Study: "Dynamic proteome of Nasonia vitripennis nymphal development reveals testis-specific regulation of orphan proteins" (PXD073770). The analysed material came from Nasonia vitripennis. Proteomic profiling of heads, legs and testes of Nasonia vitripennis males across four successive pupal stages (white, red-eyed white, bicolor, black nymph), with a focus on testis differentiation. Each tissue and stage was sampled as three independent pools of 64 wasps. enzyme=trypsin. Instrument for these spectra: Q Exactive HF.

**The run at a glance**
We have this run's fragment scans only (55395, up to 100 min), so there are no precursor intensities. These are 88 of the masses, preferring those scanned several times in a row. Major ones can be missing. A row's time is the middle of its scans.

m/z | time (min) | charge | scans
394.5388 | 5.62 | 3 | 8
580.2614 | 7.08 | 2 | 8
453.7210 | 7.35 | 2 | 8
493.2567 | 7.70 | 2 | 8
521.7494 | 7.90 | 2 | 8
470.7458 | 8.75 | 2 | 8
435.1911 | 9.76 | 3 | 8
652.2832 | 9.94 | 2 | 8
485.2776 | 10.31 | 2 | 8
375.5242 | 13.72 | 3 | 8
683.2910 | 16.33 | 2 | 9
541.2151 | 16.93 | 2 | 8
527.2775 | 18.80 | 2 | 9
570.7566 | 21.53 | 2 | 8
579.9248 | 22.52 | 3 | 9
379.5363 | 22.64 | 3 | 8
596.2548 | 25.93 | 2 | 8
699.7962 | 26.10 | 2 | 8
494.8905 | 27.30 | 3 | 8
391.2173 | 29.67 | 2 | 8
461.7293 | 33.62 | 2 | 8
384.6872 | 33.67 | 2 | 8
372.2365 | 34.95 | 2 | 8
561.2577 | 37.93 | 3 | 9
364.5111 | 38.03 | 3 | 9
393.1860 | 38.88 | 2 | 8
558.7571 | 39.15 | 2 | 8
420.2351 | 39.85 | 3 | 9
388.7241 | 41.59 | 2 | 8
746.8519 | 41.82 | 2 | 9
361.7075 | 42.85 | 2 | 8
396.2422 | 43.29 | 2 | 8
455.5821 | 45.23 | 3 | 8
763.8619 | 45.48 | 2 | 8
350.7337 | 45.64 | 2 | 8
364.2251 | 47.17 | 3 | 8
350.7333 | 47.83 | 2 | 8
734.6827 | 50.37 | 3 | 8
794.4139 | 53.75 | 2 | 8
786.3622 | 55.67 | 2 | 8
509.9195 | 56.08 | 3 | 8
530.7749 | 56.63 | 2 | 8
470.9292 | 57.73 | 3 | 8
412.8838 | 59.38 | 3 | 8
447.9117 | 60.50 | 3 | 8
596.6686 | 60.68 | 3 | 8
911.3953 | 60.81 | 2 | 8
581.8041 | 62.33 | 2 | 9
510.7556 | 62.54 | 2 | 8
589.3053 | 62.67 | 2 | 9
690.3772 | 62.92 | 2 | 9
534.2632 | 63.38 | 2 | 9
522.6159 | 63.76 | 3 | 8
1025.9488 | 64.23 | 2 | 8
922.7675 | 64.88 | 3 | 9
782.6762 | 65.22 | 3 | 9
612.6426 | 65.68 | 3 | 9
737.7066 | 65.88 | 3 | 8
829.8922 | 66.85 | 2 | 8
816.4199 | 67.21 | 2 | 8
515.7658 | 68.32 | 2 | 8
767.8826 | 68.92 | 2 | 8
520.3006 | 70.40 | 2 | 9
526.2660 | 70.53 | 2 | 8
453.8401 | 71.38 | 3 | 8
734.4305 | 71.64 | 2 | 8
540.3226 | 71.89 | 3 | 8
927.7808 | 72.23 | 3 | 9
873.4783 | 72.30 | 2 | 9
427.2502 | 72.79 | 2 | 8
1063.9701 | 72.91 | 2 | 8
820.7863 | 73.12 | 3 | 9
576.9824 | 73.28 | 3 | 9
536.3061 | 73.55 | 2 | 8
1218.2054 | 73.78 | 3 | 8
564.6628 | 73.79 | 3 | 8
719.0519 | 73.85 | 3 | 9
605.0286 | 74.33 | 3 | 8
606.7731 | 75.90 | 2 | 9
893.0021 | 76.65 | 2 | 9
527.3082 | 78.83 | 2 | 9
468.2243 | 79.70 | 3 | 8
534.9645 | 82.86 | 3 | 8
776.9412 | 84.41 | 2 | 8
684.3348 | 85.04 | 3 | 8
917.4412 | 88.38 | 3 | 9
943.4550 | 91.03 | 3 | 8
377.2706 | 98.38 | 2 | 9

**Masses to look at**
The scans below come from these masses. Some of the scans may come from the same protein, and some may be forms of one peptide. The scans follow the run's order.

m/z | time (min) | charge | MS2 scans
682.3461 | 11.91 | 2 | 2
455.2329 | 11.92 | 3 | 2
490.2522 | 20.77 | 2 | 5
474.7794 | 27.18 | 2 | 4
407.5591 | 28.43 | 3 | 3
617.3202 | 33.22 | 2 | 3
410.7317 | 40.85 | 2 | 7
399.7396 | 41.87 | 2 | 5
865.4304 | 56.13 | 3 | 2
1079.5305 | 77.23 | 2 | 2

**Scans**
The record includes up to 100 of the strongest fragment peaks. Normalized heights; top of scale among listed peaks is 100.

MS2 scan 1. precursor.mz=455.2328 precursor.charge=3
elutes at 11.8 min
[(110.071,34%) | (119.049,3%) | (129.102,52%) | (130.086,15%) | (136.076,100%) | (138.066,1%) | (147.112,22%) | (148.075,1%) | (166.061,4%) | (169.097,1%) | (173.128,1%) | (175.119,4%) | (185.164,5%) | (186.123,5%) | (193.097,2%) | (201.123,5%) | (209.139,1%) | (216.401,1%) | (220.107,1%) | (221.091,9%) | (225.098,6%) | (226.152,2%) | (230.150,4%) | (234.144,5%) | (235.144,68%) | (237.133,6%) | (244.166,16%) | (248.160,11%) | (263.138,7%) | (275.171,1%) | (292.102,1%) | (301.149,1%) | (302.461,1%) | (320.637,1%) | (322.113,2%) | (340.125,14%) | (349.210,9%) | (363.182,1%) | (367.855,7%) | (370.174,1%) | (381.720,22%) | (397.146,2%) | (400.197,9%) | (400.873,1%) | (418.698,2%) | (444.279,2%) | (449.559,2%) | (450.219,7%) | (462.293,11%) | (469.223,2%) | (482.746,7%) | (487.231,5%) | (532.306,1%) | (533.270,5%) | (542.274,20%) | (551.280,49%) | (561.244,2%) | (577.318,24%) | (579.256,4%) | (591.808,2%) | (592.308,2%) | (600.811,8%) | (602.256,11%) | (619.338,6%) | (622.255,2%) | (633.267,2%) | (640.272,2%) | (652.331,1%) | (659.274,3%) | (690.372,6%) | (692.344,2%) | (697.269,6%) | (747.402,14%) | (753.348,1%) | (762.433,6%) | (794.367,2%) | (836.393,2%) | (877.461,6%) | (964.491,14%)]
Possible sequences:
1) YVHSDGKDLTTK (confidence 0.99)
Annotation:
110.071 imm(H)
129.102 y1-H2O
130.086 y1-NH3
136.076 imm(Y)
147.112 y1
186.123 GK internal
209.139 VH-CO internal
225.098 HS internal
230.150 y2-H2O
235.144 a2
237.133 VH internal
248.160 y2
263.138 b2
301.149 DGK internal
322.113 HSD-H2O internal
340.125 HSD internal
349.210 y3
367.855 y10^3
381.720 y7^2
397.146 HSDG internal
400.197 b3
444.279 y4-H2O
449.559 prec-NH3^3
462.293 y4
469.223 b4-H2O
482.746 y9^2
487.231 b4
542.274 y10-H2O^2
551.280 y10^2
577.318 y5
591.808 y11-H2O^2
592.308 y11-H2O^2 M+1
600.811 y11^2
602.256 b5
659.274 b6
762.433 y7
877.461 y8
964.491 y9

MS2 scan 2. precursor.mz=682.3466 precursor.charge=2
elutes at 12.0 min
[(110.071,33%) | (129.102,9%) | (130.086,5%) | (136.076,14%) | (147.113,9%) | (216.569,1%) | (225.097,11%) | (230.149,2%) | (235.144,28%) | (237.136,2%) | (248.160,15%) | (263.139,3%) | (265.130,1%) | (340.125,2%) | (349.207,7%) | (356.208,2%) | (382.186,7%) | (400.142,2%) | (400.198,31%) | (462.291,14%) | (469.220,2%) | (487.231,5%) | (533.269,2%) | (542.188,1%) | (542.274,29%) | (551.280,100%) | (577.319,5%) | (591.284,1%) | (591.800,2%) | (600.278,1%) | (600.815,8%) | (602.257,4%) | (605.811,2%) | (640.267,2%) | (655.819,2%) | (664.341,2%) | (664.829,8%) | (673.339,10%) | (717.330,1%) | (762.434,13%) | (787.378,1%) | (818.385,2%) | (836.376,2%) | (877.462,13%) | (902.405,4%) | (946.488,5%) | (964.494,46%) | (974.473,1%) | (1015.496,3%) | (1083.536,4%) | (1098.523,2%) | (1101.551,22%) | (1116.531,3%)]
The same neutral mass as scan 1, in a different charge state and at about the same time. The peaks in common include that scan's y3, y4, y5, y7, y8, y9, y10^2 and y11^2.
Possible sequences:
1) YVHSDGKDLTTK (confidence 0.99)
Annotation:
110.071 imm(H)
129.102 y1-H2O
130.086 y1-NH3
136.076 imm(Y)
147.113 y1
225.097 HS internal
230.149 y2-H2O
235.144 a2
237.136 VH internal
248.160 y2
263.139 b2
340.125 HSD internal
349.207 y3
382.186 b3-H2O
400.198 b3
462.291 y4
469.220 b4-H2O
487.231 b4
542.274 y10-H2O^2
551.280 y10^2
577.319 y5
600.815 y11^2
602.257 b5
673.339 prec-H2O^2
762.434 y7
787.378 b7
877.462 y8
902.405 b8
946.488 y9-H2O
964.494 y9
1083.536 y10-H2O
1098.523 b10-H2O
1101.551 y10
1116.531 b10

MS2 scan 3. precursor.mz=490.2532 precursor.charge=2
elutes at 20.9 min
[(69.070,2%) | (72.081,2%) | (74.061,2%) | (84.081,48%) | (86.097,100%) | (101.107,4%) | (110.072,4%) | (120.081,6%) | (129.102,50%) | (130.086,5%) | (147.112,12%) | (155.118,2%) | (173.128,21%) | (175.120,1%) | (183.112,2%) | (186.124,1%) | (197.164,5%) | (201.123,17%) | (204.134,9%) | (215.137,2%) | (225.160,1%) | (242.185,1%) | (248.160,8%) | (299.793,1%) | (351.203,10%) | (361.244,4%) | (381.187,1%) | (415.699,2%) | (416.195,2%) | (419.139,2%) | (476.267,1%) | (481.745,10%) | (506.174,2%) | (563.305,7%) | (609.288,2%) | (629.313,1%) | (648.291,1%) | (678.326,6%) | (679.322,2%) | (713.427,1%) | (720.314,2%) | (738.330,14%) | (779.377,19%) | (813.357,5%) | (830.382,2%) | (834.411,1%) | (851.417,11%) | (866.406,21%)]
Possible sequences:
1) ISTDSDITK (confidence 0.99)
Annotation:
74.061 imm(T)
84.081 imm(K-NH3)
86.097 imm(L/I)
101.107 imm(K)
129.102 y1-H2O
130.086 y1-NH3
147.112 y1
173.128 a2
183.112 b2-H2O
201.123 b2
215.137 IT internal
248.160 y2
361.244 y3
381.187 y7-H2O^2
419.139 TDSD internal
476.267 y4
563.305 y5
678.326 y6
779.377 y7
866.406 y8
Further peaks fit a co-eluting peptide: KLEEEFGK/2 at m/z 490.26, with y2 204.134, b2 242.185, y3 351.203, y5 609.288, b5 629.313, y6 738.330, y7 851.417

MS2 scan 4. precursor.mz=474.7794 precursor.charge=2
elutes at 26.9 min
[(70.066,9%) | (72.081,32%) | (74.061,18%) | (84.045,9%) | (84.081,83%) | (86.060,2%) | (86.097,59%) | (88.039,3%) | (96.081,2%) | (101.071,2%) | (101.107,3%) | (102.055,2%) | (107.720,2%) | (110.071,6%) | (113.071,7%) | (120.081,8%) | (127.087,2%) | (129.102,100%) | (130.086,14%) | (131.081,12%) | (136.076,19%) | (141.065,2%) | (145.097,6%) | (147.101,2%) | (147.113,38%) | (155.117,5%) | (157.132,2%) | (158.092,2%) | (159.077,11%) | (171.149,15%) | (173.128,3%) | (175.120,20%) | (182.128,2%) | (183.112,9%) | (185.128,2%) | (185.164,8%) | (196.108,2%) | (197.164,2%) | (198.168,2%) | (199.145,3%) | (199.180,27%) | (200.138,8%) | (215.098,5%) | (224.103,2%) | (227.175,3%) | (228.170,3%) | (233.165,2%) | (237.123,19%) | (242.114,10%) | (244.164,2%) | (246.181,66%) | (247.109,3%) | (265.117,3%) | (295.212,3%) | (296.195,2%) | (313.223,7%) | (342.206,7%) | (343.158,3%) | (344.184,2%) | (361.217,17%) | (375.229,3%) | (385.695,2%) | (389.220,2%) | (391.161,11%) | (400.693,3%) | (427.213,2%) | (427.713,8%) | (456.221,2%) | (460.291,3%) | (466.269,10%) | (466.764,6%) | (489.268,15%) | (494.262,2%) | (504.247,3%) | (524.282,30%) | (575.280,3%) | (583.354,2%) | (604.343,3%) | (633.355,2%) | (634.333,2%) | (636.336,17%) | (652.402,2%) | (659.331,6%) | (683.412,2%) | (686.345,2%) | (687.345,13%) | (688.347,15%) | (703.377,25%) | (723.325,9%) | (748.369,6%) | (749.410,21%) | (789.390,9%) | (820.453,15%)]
Possible sequences:
1) KAIFGADVK (confidence 0.99)
Annotation:
72.081 imm(V)
84.081 imm(K-NH3)
86.097 imm(L/I)
88.039 imm(D)
101.107 a1
120.081 imm(F)
129.102 y1-H2O
130.086 y1-NH3
147.113 y1
182.128 b2-H2O
183.112 b2-NH3
200.138 b2
228.170 y2-H2O
246.181 y2
295.212 b3-H2O
296.195 b3-NH3
313.223 b3
343.158 GADV internal
344.184 y3-NH3
389.220 AIFG internal
391.161 FGAD internal
460.291 b4
466.269 prec-NH3^2
489.268 y5
636.336 y6
686.345 b7-NH3
703.377 b7
749.410 y7
820.453 y8

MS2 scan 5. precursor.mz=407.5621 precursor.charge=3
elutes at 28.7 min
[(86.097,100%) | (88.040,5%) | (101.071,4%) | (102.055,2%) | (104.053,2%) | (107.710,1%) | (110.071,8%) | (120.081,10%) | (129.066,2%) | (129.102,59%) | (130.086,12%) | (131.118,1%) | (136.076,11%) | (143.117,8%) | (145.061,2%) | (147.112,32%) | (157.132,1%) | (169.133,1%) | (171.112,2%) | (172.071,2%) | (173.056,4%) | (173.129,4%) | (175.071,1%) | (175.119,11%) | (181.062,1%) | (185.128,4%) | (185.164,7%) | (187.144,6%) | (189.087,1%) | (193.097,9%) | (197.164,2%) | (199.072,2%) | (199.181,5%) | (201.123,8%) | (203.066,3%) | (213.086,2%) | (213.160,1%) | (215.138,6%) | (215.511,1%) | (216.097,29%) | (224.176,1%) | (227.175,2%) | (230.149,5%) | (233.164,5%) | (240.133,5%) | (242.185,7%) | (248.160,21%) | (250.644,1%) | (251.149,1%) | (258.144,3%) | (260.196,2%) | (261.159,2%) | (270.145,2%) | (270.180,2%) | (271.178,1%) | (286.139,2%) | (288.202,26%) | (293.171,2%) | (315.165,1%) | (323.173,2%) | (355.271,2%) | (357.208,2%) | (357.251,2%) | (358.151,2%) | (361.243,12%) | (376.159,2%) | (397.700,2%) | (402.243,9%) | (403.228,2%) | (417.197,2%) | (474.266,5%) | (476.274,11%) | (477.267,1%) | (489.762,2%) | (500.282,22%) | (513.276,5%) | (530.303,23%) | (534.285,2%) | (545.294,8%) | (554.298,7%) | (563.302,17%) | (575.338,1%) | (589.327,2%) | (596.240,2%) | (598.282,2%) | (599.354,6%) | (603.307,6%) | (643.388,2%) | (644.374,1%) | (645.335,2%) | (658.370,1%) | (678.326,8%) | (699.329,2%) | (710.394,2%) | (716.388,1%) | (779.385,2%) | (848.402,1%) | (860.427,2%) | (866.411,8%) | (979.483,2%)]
Compared with scan 3, this peptide measures about 241.17 Da heavier. The peaks in common include that scan's y1, y2, y3, y4, y5, y6, y7 and y8.
Possible sequences:
1) IKISTDSDITK (confidence 0.99)
Annotation:
86.097 imm(L/I)
88.040 imm(D)
129.102 y1-H2O
130.086 y1-NH3
147.112 y1
169.133 b3-H2O^2
224.176 b2-H2O
230.149 y2-H2O
242.185 b2
248.160 y2
355.271 b3
361.243 y3
417.197 ISTD internal
476.274 y4
545.294 y5-H2O
554.298 y10^2
563.302 y5
658.370 b6
678.326 y6
779.385 y7
848.402 y8-H2O
860.427 b8
866.411 y8
979.483 y9

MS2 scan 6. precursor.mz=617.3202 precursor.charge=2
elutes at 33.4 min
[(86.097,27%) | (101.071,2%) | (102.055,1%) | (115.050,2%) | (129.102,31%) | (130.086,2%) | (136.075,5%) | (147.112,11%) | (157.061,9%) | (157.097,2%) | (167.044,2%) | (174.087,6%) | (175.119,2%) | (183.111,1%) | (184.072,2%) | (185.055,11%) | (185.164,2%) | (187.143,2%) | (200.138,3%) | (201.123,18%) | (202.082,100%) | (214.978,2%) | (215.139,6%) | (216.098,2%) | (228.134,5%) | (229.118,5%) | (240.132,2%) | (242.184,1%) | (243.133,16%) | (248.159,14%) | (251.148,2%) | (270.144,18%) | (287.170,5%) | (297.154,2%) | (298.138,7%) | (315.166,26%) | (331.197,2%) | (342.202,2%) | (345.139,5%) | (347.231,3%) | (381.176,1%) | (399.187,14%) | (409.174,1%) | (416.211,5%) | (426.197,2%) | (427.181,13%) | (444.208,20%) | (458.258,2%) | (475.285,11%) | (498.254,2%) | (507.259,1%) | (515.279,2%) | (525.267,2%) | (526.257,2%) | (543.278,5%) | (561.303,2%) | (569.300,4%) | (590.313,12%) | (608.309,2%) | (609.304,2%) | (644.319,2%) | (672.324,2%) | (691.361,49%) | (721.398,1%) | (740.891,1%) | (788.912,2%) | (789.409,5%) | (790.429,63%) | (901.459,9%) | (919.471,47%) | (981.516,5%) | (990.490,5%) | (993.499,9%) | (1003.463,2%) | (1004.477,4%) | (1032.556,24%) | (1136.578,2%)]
Possible sequences:
1) SNLEVTDQVTK (confidence 0.99)
Annotation:
86.097 imm(L/I)
101.071 imm(Q)
102.055 imm(E)
129.102 y1-H2O
130.086 y1-NH3
147.112 y1
174.087 a2
183.111 VT-H2O internal
184.072 b2-H2O
185.055 b2-NH3
200.138 NL-CO internal
201.123 VT internal
202.082 b2
215.139 LE-CO internal
228.134 NL internal
229.118 EV internal
243.133 LE internal
248.159 y2
287.170 a3
297.154 b3-H2O
298.138 b3-NH3
315.166 b3
342.202 LEV internal
345.139 TDQ internal
347.231 y3
416.211 a4
426.197 b4-H2O
427.181 b4-NH3
444.208 b4
458.258 y4-NH3
475.285 y4
515.279 a5
525.267 b5-H2O
543.278 b5
590.313 y5
608.309 prec-H2O^2
644.319 b6
691.361 y6
790.429 y7
901.459 y8-H2O
919.471 y8
1032.556 y9

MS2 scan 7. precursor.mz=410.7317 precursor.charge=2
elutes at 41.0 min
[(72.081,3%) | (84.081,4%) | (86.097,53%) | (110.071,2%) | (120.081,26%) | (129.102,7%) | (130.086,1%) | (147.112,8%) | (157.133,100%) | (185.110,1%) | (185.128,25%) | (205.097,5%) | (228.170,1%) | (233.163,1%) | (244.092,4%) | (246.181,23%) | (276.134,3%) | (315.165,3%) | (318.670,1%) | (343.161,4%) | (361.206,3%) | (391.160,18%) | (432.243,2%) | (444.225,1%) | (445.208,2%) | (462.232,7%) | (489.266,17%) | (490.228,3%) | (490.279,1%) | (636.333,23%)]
Compared with scan 4, this peptide measures about 128.10 Da lighter. Shared peaks include that scan's y1, y2, y5 and y6. Shifted by that mass: scan 4's b3 to 185.128 (b2 here).
Possible sequences:
1) AIFGADVK (confidence 0.99)
Annotation:
72.081 imm(V)
84.081 imm(K-NH3)
86.097 imm(L/I)
120.081 imm(F)
129.102 y1-H2O
130.086 y1-NH3
147.112 y1
157.133 a2
185.128 b2
205.097 FG internal
228.170 y2-H2O
244.092 GAD internal
246.181 y2
276.134 FGA internal
318.670 y6^2
343.161 GADV internal
361.206 y3
391.160 FGAD internal
432.243 y4
489.266 y5
636.333 y6

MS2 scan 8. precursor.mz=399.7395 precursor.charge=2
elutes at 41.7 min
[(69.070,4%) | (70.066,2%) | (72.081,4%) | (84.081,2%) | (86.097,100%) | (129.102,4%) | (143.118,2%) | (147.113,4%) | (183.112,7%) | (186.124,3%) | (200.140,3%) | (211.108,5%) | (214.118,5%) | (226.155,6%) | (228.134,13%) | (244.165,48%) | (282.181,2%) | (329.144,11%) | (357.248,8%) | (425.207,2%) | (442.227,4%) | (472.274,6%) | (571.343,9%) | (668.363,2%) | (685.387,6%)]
Possible sequences:
1) INVDIPK (confidence 0.99)
Annotation:
70.066 imm(P)
72.081 imm(V)
84.081 imm(K-NH3)
86.097 imm(L/I)
129.102 y1-H2O
147.113 y1
186.124 NV-CO internal
200.140 a2
211.108 b2-NH3
214.118 NV internal
226.155 y2-H2O
228.134 b2
244.165 y2
329.144 NVD internal
357.248 y3
425.207 b4-NH3
442.227 b4
472.274 y4
571.343 y5
668.363 y6-NH3
685.387 y6

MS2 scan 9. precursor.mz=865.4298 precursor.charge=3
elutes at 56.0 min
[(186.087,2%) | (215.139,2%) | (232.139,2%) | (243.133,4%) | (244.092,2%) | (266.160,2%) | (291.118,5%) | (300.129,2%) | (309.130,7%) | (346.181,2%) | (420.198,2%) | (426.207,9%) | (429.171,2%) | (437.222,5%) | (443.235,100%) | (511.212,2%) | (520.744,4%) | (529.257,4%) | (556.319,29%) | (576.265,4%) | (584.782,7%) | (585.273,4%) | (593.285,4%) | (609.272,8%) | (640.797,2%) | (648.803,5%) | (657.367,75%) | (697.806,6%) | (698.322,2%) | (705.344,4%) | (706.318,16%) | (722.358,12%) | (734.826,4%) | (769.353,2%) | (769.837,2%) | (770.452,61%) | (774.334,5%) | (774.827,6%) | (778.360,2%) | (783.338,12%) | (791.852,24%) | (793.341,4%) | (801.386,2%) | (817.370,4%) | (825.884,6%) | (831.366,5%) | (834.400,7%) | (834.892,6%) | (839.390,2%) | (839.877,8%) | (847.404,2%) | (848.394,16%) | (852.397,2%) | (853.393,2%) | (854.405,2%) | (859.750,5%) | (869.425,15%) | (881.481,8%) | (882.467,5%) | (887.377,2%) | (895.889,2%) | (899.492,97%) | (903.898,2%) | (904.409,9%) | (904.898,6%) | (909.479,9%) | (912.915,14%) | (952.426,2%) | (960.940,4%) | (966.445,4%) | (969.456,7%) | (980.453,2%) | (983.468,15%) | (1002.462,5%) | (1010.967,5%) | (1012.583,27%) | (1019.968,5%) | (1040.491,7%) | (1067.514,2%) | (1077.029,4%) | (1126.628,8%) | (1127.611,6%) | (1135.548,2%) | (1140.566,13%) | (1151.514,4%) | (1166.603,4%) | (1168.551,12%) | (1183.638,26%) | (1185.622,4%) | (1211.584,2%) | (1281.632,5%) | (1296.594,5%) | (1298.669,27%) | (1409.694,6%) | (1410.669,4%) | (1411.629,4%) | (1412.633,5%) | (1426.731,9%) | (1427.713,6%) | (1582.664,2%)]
Possible sequences:
1) GNHKGDLFNGQQDGNIEITLPNGR (confidence 0.99)
Annotation:
186.087 GQ internal
215.139 IT internal
232.139 y2
243.133 IE internal
244.092 QD internal
266.160 HK internal
291.118 b3-H2O
300.129 NGQ internal
309.130 b3
346.181 y3
420.198 b4-NH3
426.207 y4-NH3
429.171 GQQD internal
437.222 b4
443.235 y4
520.744 b10^2
556.319 y5
576.265 b11-NH3^2
584.782 b11^2
609.272 b6
648.803 b12^2
657.367 y6
697.806 b13-NH3^2
706.318 b13^2
722.358 b7
734.826 b14^2
770.452 y7
783.338 b15-NH3^2
791.852 b15^2
839.390 b16-H2O^2
839.877 b16-NH3^2
848.394 b16^2
852.397 b8-NH3
859.750 prec-NH3^3
869.425 b8
881.481 y8-H2O
882.467 y8-NH3
899.492 y8
903.898 b17-H2O^2
904.409 b17-NH3^2
912.915 b17^2
960.940 b18-NH3^2
966.445 b9-NH3
969.456 b18^2
983.468 b9
1010.967 b19-H2O^2
1012.583 y9
1019.968 b19^2
1040.491 b10
1067.514 b20-H2O^2
1126.628 y10
1151.514 b11-NH3
1166.603 y11-NH3
1168.551 b11
1183.638 y11
1281.632 y12-NH3
1296.594 b12
1298.669 y12
1409.694 y13-NH3
1411.629 b13
1412.633 b13 M+1
1426.731 y13

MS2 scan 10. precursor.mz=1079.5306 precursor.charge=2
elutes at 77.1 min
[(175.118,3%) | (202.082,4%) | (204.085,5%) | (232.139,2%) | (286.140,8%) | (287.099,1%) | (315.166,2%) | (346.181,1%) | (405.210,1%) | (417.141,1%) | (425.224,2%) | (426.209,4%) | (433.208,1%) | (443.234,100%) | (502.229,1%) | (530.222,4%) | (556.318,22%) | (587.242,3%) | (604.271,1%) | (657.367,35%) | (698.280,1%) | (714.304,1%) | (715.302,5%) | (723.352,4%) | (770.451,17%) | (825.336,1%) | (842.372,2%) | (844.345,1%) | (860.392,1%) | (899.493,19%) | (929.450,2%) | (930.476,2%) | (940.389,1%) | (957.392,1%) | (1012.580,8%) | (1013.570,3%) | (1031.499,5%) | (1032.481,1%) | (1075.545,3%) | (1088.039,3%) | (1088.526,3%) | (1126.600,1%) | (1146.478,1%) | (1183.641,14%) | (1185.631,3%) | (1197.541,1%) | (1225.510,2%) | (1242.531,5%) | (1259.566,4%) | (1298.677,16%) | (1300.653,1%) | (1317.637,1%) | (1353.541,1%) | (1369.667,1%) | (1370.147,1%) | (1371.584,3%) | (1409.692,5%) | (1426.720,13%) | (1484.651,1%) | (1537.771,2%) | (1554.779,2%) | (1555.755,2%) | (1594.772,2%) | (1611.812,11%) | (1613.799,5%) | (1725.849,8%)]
Compared with scan 9, this peptide measures about 436.22 Da lighter. Recurring here: that scan's y5, y6, y7, y8, y9, y11, y12 and y13. Moved by the same mass: that scan's b7 to 286.140 (b3 here), b8 to 433.208 (b4 here), b10 to 604.271 (b6 here), b12 to 860.392 (b8 here).
Possible sequences:
1) GDLFNGQQDGNIEITLPNGR (confidence 0.99)
Annotation:
175.118 y1
232.139 y2
286.140 b3
287.099 DGN internal
346.181 y3
405.210 a4
425.224 y4-H2O
426.209 y4-NH3
433.208 b4
443.234 y4
530.222 b5-NH3
556.318 y5
587.242 b6-NH3
604.271 b6
657.367 y6
715.302 b7-NH3
770.451 y7
842.372 b8-H2O
860.392 b8
899.493 y8
957.392 b9-H2O
1012.580 y9
1146.478 b11
1183.641 y11
1242.531 b12-NH3
1259.566 b12
1298.677 y12
1371.584 b13-NH3
1409.692 y13-NH3
1426.720 y13
1484.651 b14-NH3
1537.771 y14-NH3
1554.779 y14
1594.772 y15-NH3
1611.812 y15
1725.849 y16

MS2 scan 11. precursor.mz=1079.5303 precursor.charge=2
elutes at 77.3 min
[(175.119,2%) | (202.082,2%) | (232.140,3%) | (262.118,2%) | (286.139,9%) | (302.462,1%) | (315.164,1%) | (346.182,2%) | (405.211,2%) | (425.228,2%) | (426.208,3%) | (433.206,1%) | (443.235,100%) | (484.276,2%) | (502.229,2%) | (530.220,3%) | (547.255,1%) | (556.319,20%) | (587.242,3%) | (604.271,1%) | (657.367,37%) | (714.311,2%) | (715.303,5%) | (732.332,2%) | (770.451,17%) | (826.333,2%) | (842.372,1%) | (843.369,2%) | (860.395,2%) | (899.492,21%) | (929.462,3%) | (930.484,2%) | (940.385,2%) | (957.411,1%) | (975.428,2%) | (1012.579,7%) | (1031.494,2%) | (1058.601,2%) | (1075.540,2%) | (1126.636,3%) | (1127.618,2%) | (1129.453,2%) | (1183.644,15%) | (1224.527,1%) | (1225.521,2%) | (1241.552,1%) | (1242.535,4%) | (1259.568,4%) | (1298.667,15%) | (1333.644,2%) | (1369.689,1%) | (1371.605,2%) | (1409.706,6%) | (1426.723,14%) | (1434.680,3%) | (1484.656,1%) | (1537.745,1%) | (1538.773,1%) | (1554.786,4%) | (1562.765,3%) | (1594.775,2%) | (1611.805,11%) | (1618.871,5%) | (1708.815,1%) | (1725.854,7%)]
The same precursor as scan 10 and at about the same time. Recurring here: that scan's y8, y9, y11, y12, y13, y14, y15 and y16.
Possible sequences:
1) GDLFNGQQDGNIEITLPNGR (confidence 0.99)
Annotation:
175.119 y1
232.140 y2
262.118 FN internal
286.139 b3
346.182 y3
405.211 a4
425.228 y4-H2O
426.208 y4-NH3
433.206 b4
443.235 y4
530.220 b5-NH3
547.255 b5
556.319 y5
587.242 b6-NH3
604.271 b6
657.367 y6
714.311 b7-H2O
715.303 b7-NH3
732.332 b7
770.451 y7
842.372 b8-H2O
843.369 b8-NH3
860.395 b8
899.492 y8
957.411 b9-H2O
975.428 b9
1012.579 y9
1129.453 b11-NH3
1183.644 y11
1241.552 b12-H2O
1242.535 b12-NH3
1259.568 b12
1298.667 y12
1409.706 y13-NH3
1426.723 y13
1484.656 b14-NH3
1537.745 y14-NH3
1554.786 y14
1594.775 y15-NH3
1611.805 y15
1708.815 y16-NH3
1725.854 y16

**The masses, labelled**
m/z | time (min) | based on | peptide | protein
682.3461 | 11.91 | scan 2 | YVHSDGKDLTTK | Apolipophorins (A0A7M7G5E8)
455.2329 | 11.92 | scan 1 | YVHSDGKDLTTK | Apolipophorins (A0A7M7G5E8)
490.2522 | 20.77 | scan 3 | ISTDSDITK | Apolipophorins (A0A7M7G5E8)
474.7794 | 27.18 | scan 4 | KAIFGADVK | Apolipophorins (A0A7M7G5E8)
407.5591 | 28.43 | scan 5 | IKISTDSDITK | Apolipophorins (A0A7M7G5E8)
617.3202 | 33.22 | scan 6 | SNLEVTDQVTK | Apolipophorins (A0A7M7G5E8)
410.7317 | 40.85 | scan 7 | AIFGADVK | Apolipophorins (A0A7M7G5E8)
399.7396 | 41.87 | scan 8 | INVDIPK | Apolipophorins (A0A7M7G5E8)
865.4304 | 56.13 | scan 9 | GNHKGDLFNGQQDGNIEITLPNGR | Apolipophorins (A0A7M7G5E8)
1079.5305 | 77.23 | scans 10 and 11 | GDLFNGQQDGNIEITLPNGR | Apolipophorins (A0A7M7G5E8)

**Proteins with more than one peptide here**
- Scans 1, 2, 3, 4, 5, 6, 7, 8, 9, 10 and 11: 9 peptides of Apolipophorins (100120378, A0A7M7G5E8). These scans cover residues 1453-1459, 1495-1505, 1527-1550, 1571-1581, 1587-1595 and 1612-1623 of its 3385 residues.